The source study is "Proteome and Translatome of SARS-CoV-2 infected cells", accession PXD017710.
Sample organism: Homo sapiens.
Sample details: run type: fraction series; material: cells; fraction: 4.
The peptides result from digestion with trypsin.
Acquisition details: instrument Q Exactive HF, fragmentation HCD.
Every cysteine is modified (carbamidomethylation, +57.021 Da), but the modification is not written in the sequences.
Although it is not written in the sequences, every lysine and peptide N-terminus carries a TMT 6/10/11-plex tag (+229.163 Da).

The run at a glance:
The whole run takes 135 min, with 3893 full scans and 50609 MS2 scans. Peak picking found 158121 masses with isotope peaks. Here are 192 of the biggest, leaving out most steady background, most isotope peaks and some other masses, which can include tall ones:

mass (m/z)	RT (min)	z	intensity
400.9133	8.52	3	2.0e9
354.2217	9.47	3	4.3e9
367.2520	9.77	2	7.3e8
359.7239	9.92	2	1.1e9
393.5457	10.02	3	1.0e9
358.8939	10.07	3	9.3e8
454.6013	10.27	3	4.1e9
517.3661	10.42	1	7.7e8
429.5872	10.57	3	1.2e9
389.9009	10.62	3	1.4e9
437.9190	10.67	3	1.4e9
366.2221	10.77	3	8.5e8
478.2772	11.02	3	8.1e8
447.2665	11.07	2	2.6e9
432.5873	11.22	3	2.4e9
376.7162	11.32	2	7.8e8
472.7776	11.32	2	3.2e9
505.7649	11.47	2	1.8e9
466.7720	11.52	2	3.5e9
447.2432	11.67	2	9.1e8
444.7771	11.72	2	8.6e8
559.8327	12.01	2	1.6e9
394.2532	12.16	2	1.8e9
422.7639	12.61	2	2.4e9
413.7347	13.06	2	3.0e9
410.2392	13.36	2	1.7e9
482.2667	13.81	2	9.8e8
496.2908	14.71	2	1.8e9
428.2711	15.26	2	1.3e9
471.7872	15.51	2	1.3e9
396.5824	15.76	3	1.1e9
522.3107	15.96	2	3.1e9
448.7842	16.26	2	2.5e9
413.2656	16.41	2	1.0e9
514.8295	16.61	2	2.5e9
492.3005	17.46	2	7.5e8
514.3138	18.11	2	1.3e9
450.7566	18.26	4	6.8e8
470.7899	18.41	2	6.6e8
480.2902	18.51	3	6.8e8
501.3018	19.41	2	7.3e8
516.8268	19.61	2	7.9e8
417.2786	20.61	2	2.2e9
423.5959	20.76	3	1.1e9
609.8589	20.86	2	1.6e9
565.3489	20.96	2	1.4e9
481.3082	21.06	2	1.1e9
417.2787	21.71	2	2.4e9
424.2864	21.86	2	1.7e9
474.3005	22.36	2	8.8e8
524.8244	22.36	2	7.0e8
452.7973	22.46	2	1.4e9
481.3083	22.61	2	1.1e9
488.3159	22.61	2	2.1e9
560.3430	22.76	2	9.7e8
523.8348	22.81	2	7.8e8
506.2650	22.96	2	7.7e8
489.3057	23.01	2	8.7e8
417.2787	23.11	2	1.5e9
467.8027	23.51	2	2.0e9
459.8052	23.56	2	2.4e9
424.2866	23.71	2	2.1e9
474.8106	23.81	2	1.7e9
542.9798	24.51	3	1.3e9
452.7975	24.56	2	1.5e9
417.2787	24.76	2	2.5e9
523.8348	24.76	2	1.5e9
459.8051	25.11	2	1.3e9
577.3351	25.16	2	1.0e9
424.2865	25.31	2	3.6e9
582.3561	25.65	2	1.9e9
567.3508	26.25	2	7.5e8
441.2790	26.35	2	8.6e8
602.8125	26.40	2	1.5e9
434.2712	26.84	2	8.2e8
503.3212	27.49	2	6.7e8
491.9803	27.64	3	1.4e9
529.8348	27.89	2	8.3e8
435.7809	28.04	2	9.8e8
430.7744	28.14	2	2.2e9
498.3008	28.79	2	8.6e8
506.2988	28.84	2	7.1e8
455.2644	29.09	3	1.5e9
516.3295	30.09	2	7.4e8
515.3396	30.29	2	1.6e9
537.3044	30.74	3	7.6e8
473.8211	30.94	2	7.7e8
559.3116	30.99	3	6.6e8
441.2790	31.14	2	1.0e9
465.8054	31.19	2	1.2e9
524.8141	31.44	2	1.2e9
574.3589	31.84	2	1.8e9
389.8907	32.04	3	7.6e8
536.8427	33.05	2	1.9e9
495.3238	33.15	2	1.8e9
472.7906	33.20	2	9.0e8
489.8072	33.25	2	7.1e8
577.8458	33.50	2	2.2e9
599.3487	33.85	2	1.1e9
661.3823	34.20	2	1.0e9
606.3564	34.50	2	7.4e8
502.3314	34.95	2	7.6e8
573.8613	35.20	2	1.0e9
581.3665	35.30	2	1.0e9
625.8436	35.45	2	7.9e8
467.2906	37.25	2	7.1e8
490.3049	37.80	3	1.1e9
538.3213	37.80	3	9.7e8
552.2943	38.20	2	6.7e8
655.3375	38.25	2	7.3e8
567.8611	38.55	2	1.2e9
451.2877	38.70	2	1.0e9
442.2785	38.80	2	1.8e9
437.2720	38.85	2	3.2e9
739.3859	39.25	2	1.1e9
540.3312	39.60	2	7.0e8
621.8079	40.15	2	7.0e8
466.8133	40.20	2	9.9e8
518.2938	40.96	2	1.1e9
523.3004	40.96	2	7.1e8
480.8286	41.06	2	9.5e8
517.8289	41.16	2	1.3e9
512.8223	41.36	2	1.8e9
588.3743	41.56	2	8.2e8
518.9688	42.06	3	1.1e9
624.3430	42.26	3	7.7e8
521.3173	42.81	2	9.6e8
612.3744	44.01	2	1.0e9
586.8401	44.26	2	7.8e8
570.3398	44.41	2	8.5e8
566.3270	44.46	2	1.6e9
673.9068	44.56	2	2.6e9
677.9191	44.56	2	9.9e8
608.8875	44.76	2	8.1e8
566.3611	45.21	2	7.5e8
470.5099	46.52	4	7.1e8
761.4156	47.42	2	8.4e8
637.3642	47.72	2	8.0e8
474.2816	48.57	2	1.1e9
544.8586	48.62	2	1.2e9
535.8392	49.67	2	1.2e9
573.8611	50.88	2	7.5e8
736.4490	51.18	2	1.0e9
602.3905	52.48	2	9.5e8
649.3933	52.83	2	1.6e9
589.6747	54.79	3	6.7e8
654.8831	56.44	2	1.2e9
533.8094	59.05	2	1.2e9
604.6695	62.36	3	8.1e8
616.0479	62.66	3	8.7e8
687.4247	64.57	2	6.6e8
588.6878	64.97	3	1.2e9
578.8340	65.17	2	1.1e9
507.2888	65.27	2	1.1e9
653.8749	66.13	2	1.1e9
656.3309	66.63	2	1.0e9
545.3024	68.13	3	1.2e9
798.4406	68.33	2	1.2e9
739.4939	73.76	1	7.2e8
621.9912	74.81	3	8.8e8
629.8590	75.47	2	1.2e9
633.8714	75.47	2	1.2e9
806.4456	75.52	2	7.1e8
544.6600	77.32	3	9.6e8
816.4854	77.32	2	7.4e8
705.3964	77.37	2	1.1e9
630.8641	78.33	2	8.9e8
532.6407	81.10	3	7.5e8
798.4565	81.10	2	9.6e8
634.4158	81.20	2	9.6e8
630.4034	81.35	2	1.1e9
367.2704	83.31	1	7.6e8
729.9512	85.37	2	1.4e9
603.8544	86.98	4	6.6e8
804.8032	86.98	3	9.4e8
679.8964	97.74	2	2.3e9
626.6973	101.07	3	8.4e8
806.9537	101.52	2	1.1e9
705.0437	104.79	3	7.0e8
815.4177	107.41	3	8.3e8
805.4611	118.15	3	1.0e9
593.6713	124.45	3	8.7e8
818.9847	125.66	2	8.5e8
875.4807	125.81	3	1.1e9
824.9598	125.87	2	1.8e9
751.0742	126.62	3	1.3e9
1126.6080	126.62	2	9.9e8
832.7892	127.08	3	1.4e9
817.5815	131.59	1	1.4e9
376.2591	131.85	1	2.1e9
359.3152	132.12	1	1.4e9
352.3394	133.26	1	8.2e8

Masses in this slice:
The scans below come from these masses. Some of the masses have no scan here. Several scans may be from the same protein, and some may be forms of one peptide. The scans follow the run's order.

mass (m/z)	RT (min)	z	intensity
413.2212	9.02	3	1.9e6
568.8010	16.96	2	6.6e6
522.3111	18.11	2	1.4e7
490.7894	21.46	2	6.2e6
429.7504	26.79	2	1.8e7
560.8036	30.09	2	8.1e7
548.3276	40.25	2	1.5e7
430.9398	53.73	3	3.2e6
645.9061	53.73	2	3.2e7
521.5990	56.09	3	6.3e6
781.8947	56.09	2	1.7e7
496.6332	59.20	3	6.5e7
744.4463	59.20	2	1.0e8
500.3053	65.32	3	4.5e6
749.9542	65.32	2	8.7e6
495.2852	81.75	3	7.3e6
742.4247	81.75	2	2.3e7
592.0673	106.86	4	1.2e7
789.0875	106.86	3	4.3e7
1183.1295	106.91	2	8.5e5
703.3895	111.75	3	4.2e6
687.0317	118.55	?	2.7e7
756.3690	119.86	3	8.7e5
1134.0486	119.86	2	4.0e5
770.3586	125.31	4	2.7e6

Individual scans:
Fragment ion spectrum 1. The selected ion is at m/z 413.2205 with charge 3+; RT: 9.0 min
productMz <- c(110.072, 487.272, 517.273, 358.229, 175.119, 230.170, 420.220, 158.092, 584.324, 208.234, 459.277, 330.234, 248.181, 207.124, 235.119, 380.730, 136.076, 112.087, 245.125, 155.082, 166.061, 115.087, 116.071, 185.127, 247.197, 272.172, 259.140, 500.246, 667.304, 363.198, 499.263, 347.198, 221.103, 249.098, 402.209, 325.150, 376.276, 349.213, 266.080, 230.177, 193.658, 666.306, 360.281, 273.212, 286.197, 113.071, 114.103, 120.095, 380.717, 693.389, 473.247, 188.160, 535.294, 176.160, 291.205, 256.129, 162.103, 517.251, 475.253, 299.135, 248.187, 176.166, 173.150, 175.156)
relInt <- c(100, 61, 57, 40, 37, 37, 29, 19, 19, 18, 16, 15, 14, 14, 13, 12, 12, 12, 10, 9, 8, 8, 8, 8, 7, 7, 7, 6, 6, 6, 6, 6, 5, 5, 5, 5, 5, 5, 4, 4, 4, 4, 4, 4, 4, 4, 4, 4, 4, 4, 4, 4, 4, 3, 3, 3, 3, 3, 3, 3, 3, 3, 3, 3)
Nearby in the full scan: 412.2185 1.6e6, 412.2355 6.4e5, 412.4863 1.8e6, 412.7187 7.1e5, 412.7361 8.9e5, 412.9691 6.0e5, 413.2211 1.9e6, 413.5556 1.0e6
Ion assignments:
m/z 110.072: imm. H
m/z 112.087: imm. R-NH3
m/z 155.082: PG internal
m/z 158.092: y1-NH3
m/z 175.119: y1
m/z 207.124: PH-CO internal
m/z 230.170: whole tag
m/z 235.119: PH internal
m/z 245.125: y2-NH3
m/z 256.129: PGT internal
m/z 259.140: y5++
m/z 330.234: a1
m/z 358.229: b1
m/z 363.198: y3
m/z 402.209: y4-H2O
m/z 420.220: y4
m/z 459.277: a2
m/z 487.272: b2
m/z 499.263: y5-H2O
m/z 500.246: y5-NH3
m/z 517.273: y5
m/z 584.324: b3
Proposed peptide: QEPHPGTSR, 99%
Protein: Ribonucleases P/MRP protein subunit POP1 (POP1, Q99575)

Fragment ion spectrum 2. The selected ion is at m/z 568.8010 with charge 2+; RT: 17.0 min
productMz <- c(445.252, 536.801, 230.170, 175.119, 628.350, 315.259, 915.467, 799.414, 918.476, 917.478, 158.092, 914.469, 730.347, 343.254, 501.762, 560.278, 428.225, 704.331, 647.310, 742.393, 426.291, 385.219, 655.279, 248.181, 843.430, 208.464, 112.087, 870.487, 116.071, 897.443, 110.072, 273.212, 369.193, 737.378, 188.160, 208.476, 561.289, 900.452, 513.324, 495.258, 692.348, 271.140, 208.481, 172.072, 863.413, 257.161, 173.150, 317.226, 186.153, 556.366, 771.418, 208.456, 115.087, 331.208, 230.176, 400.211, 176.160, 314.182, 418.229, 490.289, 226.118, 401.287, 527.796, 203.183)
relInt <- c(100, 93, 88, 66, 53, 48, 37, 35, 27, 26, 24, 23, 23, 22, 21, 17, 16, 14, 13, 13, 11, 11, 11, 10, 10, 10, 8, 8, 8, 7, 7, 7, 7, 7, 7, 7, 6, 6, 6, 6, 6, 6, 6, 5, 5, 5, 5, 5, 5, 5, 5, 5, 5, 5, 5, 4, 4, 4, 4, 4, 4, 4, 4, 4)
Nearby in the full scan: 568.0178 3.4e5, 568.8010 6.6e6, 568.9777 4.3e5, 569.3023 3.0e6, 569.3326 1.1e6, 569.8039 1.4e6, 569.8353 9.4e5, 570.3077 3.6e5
Ion assignments:
m/z 112.087: imm. R-NH3
m/z 158.092: y1-NH3
m/z 175.119: y1
m/z 230.170: whole tag
m/z 257.161: y2-NH3
m/z 271.140: NGV internal
m/z 314.182: y3-NH3
m/z 315.259: a1
m/z 331.208: y3
m/z 343.254: b1
m/z 426.291: b2-CH4SO
m/z 428.225: y4-NH3
m/z 445.252: y4
m/z 490.289: b2
m/z 513.324: b3-CH4SO
m/z 536.801: p-CH4SO++
m/z 560.278: y5
m/z 628.350: b4-CH4SO
m/z 647.310: y6
m/z 692.348: b4
m/z 730.347: y7-CH4SO
m/z 742.393: b5-CH4SO
m/z 799.414: b6-CH4SO
m/z 863.413: b6
Proposed peptide: LM(ox)SDNGVR, 99%
Protein: Succinate--CoA ligase [GDP-forming] subunit beta, mitochondrial (SUCLG2, Q96I99)

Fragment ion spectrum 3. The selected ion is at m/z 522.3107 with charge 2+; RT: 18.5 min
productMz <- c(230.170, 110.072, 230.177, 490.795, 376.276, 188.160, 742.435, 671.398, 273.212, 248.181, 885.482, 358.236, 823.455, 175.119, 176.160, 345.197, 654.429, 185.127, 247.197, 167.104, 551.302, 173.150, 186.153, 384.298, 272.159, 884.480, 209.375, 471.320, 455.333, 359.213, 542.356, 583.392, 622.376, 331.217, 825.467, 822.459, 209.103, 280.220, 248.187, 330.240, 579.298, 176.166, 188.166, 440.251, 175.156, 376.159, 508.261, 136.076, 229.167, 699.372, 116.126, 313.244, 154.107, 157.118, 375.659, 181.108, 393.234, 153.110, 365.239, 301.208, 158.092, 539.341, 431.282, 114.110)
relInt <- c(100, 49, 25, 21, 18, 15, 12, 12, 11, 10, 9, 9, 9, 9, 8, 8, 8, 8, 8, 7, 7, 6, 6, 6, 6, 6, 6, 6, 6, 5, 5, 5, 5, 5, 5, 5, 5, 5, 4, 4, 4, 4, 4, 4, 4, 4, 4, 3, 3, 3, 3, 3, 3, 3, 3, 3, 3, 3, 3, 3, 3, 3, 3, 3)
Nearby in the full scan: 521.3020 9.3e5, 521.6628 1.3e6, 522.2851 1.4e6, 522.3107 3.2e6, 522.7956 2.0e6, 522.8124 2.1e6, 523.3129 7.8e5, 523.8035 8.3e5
Ion assignments: -
Proposed peptide: no peptide assigned

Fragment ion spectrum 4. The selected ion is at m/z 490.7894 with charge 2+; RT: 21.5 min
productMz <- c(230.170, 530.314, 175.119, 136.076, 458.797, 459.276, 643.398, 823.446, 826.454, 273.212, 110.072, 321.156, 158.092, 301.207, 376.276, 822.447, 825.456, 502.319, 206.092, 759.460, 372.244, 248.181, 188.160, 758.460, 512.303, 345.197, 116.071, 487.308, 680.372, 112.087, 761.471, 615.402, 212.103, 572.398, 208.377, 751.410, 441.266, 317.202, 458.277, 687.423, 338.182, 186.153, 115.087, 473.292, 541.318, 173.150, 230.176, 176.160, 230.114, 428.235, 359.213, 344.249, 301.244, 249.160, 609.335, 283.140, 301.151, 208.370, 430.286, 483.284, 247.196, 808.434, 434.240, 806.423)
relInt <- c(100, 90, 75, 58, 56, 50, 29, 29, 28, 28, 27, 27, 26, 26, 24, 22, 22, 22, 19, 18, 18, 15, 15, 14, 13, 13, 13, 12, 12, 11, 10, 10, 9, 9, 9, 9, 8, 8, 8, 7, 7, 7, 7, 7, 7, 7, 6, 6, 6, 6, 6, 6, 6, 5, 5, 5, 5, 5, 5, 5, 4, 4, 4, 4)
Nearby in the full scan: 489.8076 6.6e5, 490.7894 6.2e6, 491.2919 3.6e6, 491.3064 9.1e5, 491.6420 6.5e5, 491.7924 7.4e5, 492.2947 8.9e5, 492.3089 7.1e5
Ion assignments:
m/z 112.087: imm. R-NH3
m/z 136.076: imm. Y
m/z 158.092: y1-NH3
m/z 175.119: y1
m/z 212.103: ASA-H2O internal
m/z 230.114: ASA internal
m/z 230.170: whole tag
m/z 273.212: a1
m/z 301.207: b1
m/z 321.156: y2-NH3
m/z 338.182: y2
m/z 344.249: a2
m/z 372.244: b2
m/z 434.240: y3-NH3
m/z 441.266: b3-H2O
m/z 459.276: b3
m/z 502.319: a4
m/z 512.303: b4-H2O
m/z 530.314: b4
m/z 609.335: y5
m/z 615.402: a5
m/z 643.398: b5
m/z 680.372: y6
Proposed peptide: AASAIYR, 99%
Protein: a variant or close relative of RNA-binding protein Raly (RALY, Q9UKM9)

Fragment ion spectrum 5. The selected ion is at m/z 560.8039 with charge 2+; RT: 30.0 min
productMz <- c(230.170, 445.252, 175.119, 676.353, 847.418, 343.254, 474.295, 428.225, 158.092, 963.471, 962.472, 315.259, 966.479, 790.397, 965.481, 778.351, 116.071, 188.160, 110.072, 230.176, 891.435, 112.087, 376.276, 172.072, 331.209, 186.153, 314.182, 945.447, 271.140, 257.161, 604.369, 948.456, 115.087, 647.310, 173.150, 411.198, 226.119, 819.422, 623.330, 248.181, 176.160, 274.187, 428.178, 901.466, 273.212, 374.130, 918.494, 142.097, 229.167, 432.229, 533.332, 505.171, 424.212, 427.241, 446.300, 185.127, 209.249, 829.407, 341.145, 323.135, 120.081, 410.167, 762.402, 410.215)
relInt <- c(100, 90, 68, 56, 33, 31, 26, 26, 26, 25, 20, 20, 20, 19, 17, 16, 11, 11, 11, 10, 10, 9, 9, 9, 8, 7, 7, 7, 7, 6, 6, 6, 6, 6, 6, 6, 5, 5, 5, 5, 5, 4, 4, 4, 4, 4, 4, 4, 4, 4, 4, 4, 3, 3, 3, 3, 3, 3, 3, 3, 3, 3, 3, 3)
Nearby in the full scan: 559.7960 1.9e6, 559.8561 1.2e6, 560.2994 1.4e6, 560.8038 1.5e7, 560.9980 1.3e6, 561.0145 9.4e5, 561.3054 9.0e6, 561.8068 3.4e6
Against scan 2, this peptide measures about 15.99 Da lighter. Recurring here: scan 2's b1, y1, y3, y4 and y6. Moved by the same mass: scan 2's b2 to 474.295, b4 to 676.353, b6 to 847.418.
Ion assignments:
m/z 112.087: imm. R-NH3
m/z 158.092: y1-NH3
m/z 172.072: NG internal
m/z 175.119: y1
m/z 230.170: whole tag
m/z 257.161: y2-NH3
m/z 271.140: NGV internal
m/z 274.187: y2
m/z 314.182: y3-NH3
m/z 315.259: a1
m/z 331.209: y3
m/z 343.254: b1
m/z 374.130: SDNG internal
m/z 427.241: y4-H2O
m/z 428.225: y4-NH3
m/z 445.252: y4
m/z 446.300: a2
m/z 474.295: b2
m/z 533.332: a3
m/z 647.310: y6
m/z 676.353: b4
m/z 762.402: a5
m/z 778.351: y7
m/z 790.397: b5
m/z 819.422: a6
m/z 829.407: b6-H2O
m/z 847.418: b6
Proposed peptide: LMSDNGVR, 99%
Protein: Succinate--CoA ligase [GDP-forming] subunit beta, mitochondrial (SUCLG2, Q96I99)

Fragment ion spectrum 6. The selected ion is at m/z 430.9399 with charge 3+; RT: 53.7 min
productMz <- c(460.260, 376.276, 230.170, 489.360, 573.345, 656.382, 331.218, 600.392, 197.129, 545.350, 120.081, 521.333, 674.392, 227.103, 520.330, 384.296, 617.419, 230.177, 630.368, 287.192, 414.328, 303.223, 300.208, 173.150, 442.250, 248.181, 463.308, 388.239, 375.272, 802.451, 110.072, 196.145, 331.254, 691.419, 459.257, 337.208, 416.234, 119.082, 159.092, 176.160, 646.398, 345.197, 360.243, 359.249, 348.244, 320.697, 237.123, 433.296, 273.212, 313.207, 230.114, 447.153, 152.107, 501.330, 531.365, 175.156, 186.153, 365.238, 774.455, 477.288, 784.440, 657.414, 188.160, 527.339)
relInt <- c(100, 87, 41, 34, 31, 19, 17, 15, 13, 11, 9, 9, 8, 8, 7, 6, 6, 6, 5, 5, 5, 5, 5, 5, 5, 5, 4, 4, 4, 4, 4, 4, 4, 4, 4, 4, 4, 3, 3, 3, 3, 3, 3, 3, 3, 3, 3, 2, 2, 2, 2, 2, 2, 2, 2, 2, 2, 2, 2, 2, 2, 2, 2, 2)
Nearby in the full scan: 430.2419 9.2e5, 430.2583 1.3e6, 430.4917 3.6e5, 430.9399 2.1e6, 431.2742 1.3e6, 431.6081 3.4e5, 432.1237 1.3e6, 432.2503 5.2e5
Ion assignments:
m/z 230.114: TQ internal
m/z 230.170: whole tag
m/z 303.223: a1
m/z 331.218: b1
m/z 359.249: y1-NH3
m/z 376.276: y1
m/z 442.250: b2-H2O
m/z 460.260: b2
m/z 489.360: y2
m/z 545.350: a3
m/z 573.345: b3
m/z 600.392: y3-NH3
m/z 617.419: y3
m/z 646.398: a4
m/z 656.382: b4-H2O
m/z 674.392: b4
m/z 774.455: a5
m/z 784.440: b5-H2O
m/z 802.451: b5
Proposed peptide: TELTQIK, 99%
Protein: RNA-binding protein Raly (RALY, Q9UKM9)

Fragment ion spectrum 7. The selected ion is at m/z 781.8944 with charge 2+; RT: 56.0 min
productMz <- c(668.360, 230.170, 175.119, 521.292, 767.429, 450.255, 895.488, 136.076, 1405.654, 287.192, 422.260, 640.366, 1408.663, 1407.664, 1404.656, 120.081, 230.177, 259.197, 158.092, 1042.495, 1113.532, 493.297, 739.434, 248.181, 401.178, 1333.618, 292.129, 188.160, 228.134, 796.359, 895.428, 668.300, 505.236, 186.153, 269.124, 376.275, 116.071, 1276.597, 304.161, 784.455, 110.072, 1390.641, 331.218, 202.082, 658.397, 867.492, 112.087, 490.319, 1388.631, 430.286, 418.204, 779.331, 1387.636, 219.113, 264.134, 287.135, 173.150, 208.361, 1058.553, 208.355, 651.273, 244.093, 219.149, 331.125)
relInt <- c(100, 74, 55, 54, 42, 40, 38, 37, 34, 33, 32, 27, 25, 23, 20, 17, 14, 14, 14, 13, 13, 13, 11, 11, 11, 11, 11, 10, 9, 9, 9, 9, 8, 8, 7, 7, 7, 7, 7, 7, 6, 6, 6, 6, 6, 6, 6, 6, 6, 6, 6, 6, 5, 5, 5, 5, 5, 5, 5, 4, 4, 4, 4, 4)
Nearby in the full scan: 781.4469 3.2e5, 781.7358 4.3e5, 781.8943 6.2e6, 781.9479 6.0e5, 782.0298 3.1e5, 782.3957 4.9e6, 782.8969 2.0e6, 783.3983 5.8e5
Ion assignments:
m/z 112.087: imm. R-NH3
m/z 120.081: imm. F
m/z 136.076: imm. Y
m/z 158.092: y1-NH3
m/z 175.119: y1
m/z 202.082: SN internal
m/z 219.113: AF internal
m/z 228.134: VQ internal
m/z 230.170: whole tag
m/z 244.093: NE internal
m/z 259.197: a1
m/z 264.134: QY-CO internal
m/z 287.135: y2-NH3
m/z 287.192: b1
m/z 292.129: QY internal
m/z 304.161: y2
m/z 331.125: SNE internal
m/z 401.178: y3-NH3
m/z 418.204: y3
m/z 422.260: a2
m/z 450.255: b2
m/z 493.297: a3
m/z 505.236: y4
m/z 521.292: b3
m/z 640.366: a4
m/z 651.273: y5-NH3
m/z 668.300: y5
m/z 668.360: b4
m/z 739.434: a5
m/z 767.429: b5
m/z 779.331: y6-NH3
m/z 796.359: y6
m/z 867.492: a6
m/z 895.428: y7
m/z 895.488: b6
m/z 1042.495: y8
m/z 1058.553: b7
m/z 1113.532: y9
m/z 1276.597: y10
Proposed peptide: GYAFVQYSNER, 99%
Protein: RNA-binding protein Raly (RALY, Q9UKM9)

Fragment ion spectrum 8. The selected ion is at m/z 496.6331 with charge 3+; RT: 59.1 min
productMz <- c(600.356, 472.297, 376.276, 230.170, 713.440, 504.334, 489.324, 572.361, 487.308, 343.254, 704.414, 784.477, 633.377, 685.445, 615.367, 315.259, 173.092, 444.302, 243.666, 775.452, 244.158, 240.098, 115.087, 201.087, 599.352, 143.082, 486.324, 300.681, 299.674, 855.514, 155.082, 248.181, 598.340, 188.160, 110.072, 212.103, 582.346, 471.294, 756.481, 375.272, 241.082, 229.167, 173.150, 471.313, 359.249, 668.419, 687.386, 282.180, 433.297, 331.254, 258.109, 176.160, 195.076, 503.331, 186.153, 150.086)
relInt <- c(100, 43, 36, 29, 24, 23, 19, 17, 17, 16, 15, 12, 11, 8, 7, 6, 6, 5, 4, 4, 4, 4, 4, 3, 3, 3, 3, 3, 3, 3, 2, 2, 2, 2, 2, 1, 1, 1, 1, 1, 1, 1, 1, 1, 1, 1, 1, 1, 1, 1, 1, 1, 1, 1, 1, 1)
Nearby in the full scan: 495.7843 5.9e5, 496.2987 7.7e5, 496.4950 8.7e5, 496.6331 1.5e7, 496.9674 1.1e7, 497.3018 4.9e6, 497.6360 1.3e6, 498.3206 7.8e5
Ion assignments:
m/z 115.087: AA-CO internal
m/z 143.082: AA internal
m/z 173.092: AE-CO internal
m/z 201.087: AE internal
m/z 230.170: whole tag
m/z 240.098: EQ-H2O internal
m/z 244.158: y2-NH3++
m/z 258.109: EQ internal
m/z 315.259: a1
m/z 343.254: b1
m/z 359.249: y1-NH3
m/z 376.276: y1
m/z 444.302: a2
m/z 472.297: b2
m/z 486.324: y2-H2O
m/z 487.308: y2-NH3
m/z 504.334: y2
m/z 572.361: a3
m/z 582.346: b3-H2O
m/z 600.356: b3
m/z 615.367: y3-H2O
m/z 633.377: y3
m/z 685.445: a4
m/z 687.386: y4-NH3
m/z 704.414: y4
m/z 713.440: b4
m/z 756.481: a5
m/z 775.452: y5
m/z 784.477: b5
m/z 855.514: b6
Proposed peptide: LEQIAAEQK, 99%
Protein: RNA-binding protein Raly (RALY, Q9UKM9)

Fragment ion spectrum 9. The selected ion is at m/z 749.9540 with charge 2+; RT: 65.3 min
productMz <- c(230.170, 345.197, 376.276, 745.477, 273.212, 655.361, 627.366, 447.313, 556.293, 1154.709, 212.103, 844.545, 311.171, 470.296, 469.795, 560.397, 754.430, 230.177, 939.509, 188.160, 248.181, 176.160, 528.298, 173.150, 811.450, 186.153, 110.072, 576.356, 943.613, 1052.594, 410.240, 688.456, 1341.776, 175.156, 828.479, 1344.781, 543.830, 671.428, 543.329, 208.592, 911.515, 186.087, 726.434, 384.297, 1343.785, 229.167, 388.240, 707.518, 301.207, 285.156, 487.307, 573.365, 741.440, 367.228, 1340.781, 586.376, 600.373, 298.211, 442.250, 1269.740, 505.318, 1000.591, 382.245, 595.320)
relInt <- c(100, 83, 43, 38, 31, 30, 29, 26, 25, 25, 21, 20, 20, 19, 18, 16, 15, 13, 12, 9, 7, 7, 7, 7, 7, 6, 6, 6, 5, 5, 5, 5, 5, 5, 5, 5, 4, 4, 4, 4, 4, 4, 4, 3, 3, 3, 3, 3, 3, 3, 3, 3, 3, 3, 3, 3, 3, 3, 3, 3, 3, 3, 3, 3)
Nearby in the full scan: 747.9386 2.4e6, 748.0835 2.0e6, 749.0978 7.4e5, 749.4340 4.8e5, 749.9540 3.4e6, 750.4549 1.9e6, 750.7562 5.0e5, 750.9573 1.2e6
Ion assignments:
m/z 186.087: GQ internal
m/z 212.103: PN internal
m/z 230.170: whole tag
m/z 285.156: VGQ internal
m/z 311.171: PNV internal
m/z 345.197: b1
m/z 376.276: y1
m/z 410.240: PNVV internal
m/z 442.250: b2
m/z 447.313: y2
m/z 528.298: a3
m/z 556.293: b3
m/z 560.397: y3
m/z 595.320: PNVVGQ internal
m/z 627.366: a4
m/z 655.361: b4
m/z 671.428: y4-NH3
m/z 688.456: y4
m/z 726.434: a5
m/z 741.440: p-NH3++
m/z 745.477: y5
m/z 754.430: b5
m/z 811.450: b6
m/z 844.545: y6
m/z 911.515: a7
m/z 939.509: b7
m/z 943.613: y7
m/z 1052.594: b8
m/z 1154.709: y9
Proposed peptide: DPNVVGQLAK, 99%
Protein: Succinate--CoA ligase [GDP-forming] subunit beta, mitochondrial (SUCLG2, Q96I99)

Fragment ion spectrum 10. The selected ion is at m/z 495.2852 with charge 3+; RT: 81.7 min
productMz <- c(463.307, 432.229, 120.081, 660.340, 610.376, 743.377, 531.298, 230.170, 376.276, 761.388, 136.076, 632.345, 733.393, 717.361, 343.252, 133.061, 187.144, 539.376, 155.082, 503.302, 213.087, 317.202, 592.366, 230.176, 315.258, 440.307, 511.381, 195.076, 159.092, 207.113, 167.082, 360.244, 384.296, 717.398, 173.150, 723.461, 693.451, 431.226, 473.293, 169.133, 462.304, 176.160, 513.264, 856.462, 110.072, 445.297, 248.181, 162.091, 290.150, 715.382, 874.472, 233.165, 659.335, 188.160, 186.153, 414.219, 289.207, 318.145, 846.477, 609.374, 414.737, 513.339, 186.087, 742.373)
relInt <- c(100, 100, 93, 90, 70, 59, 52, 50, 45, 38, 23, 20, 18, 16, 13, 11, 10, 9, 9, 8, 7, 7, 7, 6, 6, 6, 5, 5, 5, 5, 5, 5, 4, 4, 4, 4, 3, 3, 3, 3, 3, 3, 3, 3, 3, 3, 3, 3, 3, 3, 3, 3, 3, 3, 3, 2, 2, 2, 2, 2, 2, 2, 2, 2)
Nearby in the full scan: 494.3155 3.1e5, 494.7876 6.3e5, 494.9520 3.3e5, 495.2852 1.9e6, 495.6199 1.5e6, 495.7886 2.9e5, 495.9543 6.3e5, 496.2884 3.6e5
Ion assignments:
m/z 120.081: imm. F
m/z 230.170: whole tag
m/z 289.207: a1
m/z 317.202: b1
m/z 376.276: y1
m/z 414.219: b2-H2O
m/z 432.229: b2
m/z 445.297: y2-H2O
m/z 463.307: y2
m/z 503.302: a3
m/z 531.298: b3
m/z 592.366: y3-H2O
m/z 610.376: y3
m/z 632.345: a4
m/z 660.340: b4
m/z 723.461: y4
m/z 733.393: a5
m/z 743.377: b5-H2O
m/z 761.388: b5
m/z 846.477: a6
m/z 856.462: b6-H2O
m/z 874.472: b6
Proposed peptide: SDVETIFSK, 99%
Protein: RNA-binding protein Raly (RALY, Q9UKM9)

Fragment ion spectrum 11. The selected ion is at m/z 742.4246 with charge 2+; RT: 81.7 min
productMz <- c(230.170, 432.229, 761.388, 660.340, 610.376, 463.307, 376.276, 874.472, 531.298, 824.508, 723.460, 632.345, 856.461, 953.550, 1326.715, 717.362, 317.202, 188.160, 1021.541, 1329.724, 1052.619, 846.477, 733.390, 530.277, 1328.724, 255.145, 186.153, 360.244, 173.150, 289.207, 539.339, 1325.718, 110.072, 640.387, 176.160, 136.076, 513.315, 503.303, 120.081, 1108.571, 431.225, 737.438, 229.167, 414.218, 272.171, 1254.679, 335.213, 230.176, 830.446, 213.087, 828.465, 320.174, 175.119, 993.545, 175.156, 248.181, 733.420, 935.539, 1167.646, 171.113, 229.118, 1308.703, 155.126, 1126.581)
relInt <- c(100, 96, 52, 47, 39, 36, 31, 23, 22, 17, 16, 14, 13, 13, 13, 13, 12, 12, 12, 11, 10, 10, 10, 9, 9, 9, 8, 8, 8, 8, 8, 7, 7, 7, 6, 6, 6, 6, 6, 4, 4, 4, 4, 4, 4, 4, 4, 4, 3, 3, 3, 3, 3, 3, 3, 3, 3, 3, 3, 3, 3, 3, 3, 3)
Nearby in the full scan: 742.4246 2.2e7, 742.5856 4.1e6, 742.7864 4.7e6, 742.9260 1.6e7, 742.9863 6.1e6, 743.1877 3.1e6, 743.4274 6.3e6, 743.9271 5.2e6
The same neutral mass as scan 10, in a different charge state and at about the same time. The peaks in common include scan 10's b3, b4, b5, b6, y1, y2, y3 and y4.
Ion assignments:
m/z 120.081: imm. F
m/z 229.118: VE internal
m/z 230.170: whole tag
m/z 289.207: a1
m/z 317.202: b1
m/z 376.276: y1
m/z 414.218: b2-H2O
m/z 432.229: b2
m/z 463.307: y2
m/z 503.303: a3
m/z 531.298: b3
m/z 610.376: y3
m/z 632.345: a4
m/z 660.340: b4
m/z 723.460: y4
m/z 733.390: a5
m/z 733.420: p-H2O++
m/z 761.388: b5
m/z 824.508: y5
m/z 846.477: a6
m/z 856.461: b6-H2O
m/z 874.472: b6
m/z 935.539: y6-H2O
m/z 953.550: y6
m/z 993.545: a7
m/z 1021.541: b7
m/z 1052.619: y7
m/z 1108.571: b8
m/z 1167.646: y8
Proposed peptide: SDVETIFSK, 99%
Protein: RNA-binding protein Raly (RALY, Q9UKM9)

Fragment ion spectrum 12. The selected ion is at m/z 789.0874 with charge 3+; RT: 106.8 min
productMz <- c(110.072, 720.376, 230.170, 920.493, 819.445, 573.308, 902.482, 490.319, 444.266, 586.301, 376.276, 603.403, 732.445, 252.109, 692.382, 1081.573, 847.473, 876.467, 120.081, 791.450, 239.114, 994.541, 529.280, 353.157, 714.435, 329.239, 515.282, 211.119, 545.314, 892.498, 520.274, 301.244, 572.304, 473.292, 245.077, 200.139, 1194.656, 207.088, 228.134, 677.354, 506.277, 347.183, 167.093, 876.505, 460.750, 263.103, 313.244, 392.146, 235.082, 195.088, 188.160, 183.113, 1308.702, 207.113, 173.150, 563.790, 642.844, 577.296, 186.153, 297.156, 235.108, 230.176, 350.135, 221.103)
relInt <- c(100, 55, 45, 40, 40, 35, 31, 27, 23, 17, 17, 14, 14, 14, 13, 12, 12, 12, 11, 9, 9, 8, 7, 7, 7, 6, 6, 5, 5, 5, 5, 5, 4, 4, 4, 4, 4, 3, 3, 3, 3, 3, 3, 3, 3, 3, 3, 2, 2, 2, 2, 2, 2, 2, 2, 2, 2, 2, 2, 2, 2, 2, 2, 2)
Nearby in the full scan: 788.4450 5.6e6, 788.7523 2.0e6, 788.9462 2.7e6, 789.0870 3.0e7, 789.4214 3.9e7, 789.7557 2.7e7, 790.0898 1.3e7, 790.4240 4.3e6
Ion assignments:
m/z 110.072: imm. H
m/z 120.081: imm. F
m/z 200.139: NL-CO internal
m/z 207.113: SF-CO internal
m/z 211.119: TH-CO internal
m/z 221.103: TH-H2O internal
m/z 228.134: NL internal
m/z 230.170: whole tag
m/z 235.108: SF internal
m/z 239.114: TH internal
m/z 245.077: DE internal
m/z 252.109: HN internal
m/z 263.103: FD internal
m/z 301.244: a1
m/z 329.239: b1
m/z 350.135: SFD internal
m/z 353.157: THN internal
m/z 376.276: y1
m/z 392.146: DEF internal
m/z 444.266: b2
m/z 473.292: y2-NH3
m/z 490.319: y2
m/z 520.274: b7-H2O++
m/z 529.280: b7++
m/z 545.314: a3
m/z 573.308: b3
m/z 577.296: b8-H2O++
m/z 586.301: b8++
m/z 603.403: y3
m/z 642.844: b9++
m/z 677.354: b10-H2O++
m/z 692.382: a4
m/z 714.435: y4-H2O
m/z 720.376: b4
m/z 732.445: y4
m/z 791.450: a5
m/z 819.445: b5
m/z 847.473: y5
m/z 892.498: a6
m/z 902.482: b6-H2O
m/z 920.493: b6
m/z 994.541: y6
m/z 1081.573: y7
m/z 1194.656: y8
m/z 1308.702: y9
Proposed peptide: VDEFVTHNLSFDEINK, 99%
Protein: Alcohol dehydrogenase class-3 (ADH5, P11766)

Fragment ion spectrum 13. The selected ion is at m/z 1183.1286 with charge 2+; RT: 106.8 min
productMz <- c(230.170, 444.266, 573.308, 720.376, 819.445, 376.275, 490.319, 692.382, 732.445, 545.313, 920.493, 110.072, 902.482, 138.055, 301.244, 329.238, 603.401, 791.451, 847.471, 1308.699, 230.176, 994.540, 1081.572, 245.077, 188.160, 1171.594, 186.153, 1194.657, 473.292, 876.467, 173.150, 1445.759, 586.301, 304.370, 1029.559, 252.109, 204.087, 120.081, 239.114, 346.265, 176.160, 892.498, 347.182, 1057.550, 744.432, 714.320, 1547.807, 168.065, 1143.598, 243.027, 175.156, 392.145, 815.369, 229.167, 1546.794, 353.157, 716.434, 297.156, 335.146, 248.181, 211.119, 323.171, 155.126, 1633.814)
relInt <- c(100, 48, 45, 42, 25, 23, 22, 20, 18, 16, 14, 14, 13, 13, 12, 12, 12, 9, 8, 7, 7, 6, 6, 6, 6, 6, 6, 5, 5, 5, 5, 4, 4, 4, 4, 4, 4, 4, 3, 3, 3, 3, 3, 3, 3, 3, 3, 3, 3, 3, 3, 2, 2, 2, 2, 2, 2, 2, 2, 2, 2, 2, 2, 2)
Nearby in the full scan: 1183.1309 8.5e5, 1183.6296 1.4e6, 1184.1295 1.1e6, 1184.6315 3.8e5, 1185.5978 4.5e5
The same neutral mass as scan 12, at another charge and at about the same time. Recurring here: scan 12's y2, y3, y4, y5, y6, y7, y8 and y9.
Ion assignments:
m/z 110.072: imm. H
m/z 120.081: imm. F
m/z 211.119: TH-CO internal
m/z 230.170: whole tag
m/z 239.114: TH internal
m/z 245.077: DE internal
m/z 252.109: HN internal
m/z 301.244: a1
m/z 329.238: b1
m/z 335.146: THN-H2O internal
m/z 353.157: THN internal
m/z 376.275: y1
m/z 392.145: DEF internal
m/z 444.266: b2
m/z 473.292: y2-NH3
m/z 490.319: y2
m/z 545.313: a3
m/z 573.308: b3
m/z 586.301: b8++
m/z 603.401: y3
m/z 692.382: a4
m/z 720.376: b4
m/z 732.445: y4
m/z 791.451: a5
m/z 819.445: b5
m/z 847.471: y5
m/z 892.498: a6
m/z 902.482: b6-H2O
m/z 920.493: b6
m/z 994.540: y6
m/z 1029.559: a7
m/z 1057.550: b7
m/z 1081.572: y7
m/z 1143.598: a8
m/z 1171.594: b8
m/z 1194.657: y8
m/z 1308.699: y9
m/z 1445.759: y10
m/z 1546.794: y11
m/z 1547.807: y11 13C
m/z 1633.814: b12
Proposed peptide: VDEFVTHNLSFDEINK, 99%
Protein: Alcohol dehydrogenase class-3 (ADH5, P11766)

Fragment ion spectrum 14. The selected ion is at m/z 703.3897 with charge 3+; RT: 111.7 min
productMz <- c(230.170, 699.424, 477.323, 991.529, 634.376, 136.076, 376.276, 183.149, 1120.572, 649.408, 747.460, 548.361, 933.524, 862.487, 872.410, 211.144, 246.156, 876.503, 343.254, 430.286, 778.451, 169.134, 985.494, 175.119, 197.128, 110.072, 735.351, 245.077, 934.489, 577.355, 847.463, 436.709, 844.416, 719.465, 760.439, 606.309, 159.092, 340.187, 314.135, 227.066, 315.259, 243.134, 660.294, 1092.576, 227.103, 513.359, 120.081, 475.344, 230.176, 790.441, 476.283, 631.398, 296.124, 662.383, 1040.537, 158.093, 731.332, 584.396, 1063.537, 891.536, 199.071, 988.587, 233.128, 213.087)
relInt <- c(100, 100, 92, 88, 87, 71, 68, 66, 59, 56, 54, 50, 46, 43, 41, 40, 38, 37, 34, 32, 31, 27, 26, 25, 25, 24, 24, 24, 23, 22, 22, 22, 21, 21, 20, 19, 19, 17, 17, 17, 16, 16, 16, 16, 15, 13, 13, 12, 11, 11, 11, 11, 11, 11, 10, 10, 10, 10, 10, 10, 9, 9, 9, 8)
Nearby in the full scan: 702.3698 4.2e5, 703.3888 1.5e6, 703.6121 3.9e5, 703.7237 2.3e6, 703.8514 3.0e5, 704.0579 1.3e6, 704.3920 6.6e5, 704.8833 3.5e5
Ion assignments:
m/z 120.081: imm. F
m/z 183.149: PL-CO internal
m/z 211.144: PL internal
m/z 227.066: ED-H2O internal
m/z 227.103: EP internal
m/z 230.170: whole tag
m/z 243.134: LE internal
m/z 245.077: ED internal
m/z 315.259: a1
m/z 340.187: EPL internal
m/z 343.254: b1
m/z 376.276: y1
m/z 430.286: b2
m/z 477.323: y2
m/z 548.361: y3
m/z 577.355: b3
m/z 631.398: y4-H2O
m/z 634.376: b4
m/z 649.408: y4
m/z 719.465: a5
m/z 747.460: b5
m/z 760.439: y5-H2O
m/z 778.451: y5
m/z 876.503: b6
m/z 891.536: y6
m/z 988.587: y7
m/z 991.529: b7
m/z 1092.576: a8
m/z 1120.572: b8
Proposed peptide: LSFGLEDEPLETATK, 99%
Protein: Erlin-2 (ERLIN2, O94905)

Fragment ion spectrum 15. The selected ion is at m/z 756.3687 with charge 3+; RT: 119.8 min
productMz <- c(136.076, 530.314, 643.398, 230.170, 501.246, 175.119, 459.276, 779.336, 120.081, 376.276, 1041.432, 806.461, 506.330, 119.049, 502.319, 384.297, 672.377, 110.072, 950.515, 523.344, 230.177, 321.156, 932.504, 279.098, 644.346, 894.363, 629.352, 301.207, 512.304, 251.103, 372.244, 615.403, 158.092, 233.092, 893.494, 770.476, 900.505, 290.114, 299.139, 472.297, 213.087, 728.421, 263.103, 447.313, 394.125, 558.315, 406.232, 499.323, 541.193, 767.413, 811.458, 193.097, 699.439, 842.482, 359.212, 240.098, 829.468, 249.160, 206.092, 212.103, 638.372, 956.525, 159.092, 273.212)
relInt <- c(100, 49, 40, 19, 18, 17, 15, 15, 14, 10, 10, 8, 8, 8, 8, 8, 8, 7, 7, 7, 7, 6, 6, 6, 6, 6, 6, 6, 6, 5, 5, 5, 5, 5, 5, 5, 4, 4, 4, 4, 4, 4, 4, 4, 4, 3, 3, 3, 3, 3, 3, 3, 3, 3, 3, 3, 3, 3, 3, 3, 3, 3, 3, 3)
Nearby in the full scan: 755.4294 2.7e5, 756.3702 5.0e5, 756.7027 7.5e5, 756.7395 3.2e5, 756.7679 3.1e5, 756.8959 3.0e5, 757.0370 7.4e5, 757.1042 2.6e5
Ion assignments:
m/z 120.081: imm. F
m/z 136.076: imm. Y
m/z 158.092: y1-NH3
m/z 175.119: y1
m/z 230.170: whole tag
m/z 233.092: YS-H2O internal
m/z 251.103: YS internal
m/z 263.103: FD internal
m/z 273.212: a1
m/z 279.098: DY internal
m/z 301.207: b1
m/z 321.156: y2-NH3
m/z 372.244: b2
m/z 394.125: DYD internal
m/z 459.276: b3
m/z 501.246: y3
m/z 502.319: a4
m/z 512.304: b4-H2O
m/z 530.314: b4
m/z 541.193: FDYD internal
m/z 615.403: a5
m/z 643.398: b5
m/z 779.336: y5
m/z 806.461: b6
m/z 893.494: b7
m/z 894.363: y6
m/z 932.504: b8-H2O
m/z 950.515: b8
m/z 1041.432: y7
Proposed peptide: AASAIYSGYIFDYDYYR, 99%
Protein: RNA-binding protein Raly (RALY, Q9UKM9)
Another precursor seems to contribute: LEAELGNM(ox)QGLVEDFK (3+, m/z 756.41): y1 376.276, b2 472.297, y2 523.344, y3 638.372, b4 672.377, y4 767.413, b6 842.482, b7 956.525

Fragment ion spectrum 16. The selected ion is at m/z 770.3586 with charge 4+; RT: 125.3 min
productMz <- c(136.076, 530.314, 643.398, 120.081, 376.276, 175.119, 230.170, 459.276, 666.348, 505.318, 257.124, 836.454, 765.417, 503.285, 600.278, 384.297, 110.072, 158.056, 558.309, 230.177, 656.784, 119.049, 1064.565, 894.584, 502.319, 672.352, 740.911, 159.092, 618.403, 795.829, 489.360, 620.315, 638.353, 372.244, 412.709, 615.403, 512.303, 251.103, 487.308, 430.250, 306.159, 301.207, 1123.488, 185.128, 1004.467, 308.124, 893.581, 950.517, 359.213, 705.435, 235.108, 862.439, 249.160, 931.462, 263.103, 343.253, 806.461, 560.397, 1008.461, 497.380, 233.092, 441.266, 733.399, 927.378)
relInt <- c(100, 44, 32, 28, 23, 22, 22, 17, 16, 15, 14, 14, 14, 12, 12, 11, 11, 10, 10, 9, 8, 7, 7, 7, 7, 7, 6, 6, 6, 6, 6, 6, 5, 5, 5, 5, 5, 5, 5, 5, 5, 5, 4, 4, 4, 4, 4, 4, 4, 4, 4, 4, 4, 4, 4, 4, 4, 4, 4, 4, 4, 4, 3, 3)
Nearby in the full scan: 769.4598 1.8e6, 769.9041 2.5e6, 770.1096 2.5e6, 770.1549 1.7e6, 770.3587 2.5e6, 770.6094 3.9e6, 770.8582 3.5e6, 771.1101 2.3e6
Against scan 15, the neutral mass is about 811.32 Da heavier. Recurring here: scan 15's b1, b2, b3, b4, b5, b6, b8 and y1.
Ion assignments:
m/z 120.081: imm. F
m/z 136.076: imm. Y
m/z 175.119: y1
m/z 185.128: AI internal
m/z 230.170: whole tag
m/z 233.092: YS-H2O internal
m/z 235.108: FD-CO internal
m/z 251.103: YS internal
m/z 263.103: FD internal
m/z 301.207: b1
m/z 308.124: YSG internal
m/z 372.244: b2
m/z 441.266: b3-H2O
m/z 459.276: b3
m/z 502.319: a4
m/z 512.303: b4-H2O
m/z 530.314: b4
m/z 600.278: y4
m/z 615.403: a5
m/z 643.398: b5
m/z 656.784: y9++
m/z 795.829: y11++
m/z 806.461: b6
m/z 950.517: b8
Proposed peptide: AASAIYSGYIFDYDYYRDDFYDR, 99%
Protein: RNA-binding protein Raly (RALY, Q9UKM9)

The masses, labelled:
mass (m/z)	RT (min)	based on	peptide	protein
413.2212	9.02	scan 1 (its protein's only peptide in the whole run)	QEPHPGTSR	POP1 (rests on one peptide)
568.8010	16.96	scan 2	LM(ox)SDNGVR	SUCLG2
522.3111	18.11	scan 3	unknown	-
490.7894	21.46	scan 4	AASAIYR	a variant or close relative of RALY
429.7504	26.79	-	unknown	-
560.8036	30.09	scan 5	LMSDNGVR	SUCLG2
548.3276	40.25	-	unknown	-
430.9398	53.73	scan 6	TELTQIK	RALY
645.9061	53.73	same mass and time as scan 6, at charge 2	TELTQIK	RALY
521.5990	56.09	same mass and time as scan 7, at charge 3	GYAFVQYSNER	RALY
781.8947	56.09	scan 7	GYAFVQYSNER	RALY
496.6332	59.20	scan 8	LEQIAAEQK	RALY
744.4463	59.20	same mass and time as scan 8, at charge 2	LEQIAAEQK	RALY
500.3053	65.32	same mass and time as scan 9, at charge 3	DPNVVGQLAK	SUCLG2
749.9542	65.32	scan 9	DPNVVGQLAK	SUCLG2
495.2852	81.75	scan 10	SDVETIFSK	RALY
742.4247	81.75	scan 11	SDVETIFSK	RALY
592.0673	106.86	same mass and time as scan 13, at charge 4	VDEFVTHNLSFDEINK	ADH5
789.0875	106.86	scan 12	VDEFVTHNLSFDEINK	ADH5
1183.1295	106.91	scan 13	VDEFVTHNLSFDEINK	ADH5
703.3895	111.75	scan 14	LSFGLEDEPLETATK	ERLIN2
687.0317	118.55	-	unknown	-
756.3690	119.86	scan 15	AASAIYSGYIFDYDYYR	RALY
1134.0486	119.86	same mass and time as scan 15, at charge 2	AASAIYSGYIFDYDYYR	RALY
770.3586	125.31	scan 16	AASAIYSGYIFDYDYYRDDFYDR	RALY

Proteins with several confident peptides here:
- Scans 2, 5 and 9: 2 peptides of Succinate--CoA ligase [GDP-forming] subunit beta, mitochondrial (SUCLG2, Q96I99). These scans cover residues 48-55 and 109-118 of its 432 residues.
- Scans 4, 6, 7, 8, 10, 11, 15 and 16: 7 peptides of RNA-binding protein Raly (RALY, Q9UKM9) or of its close relatives.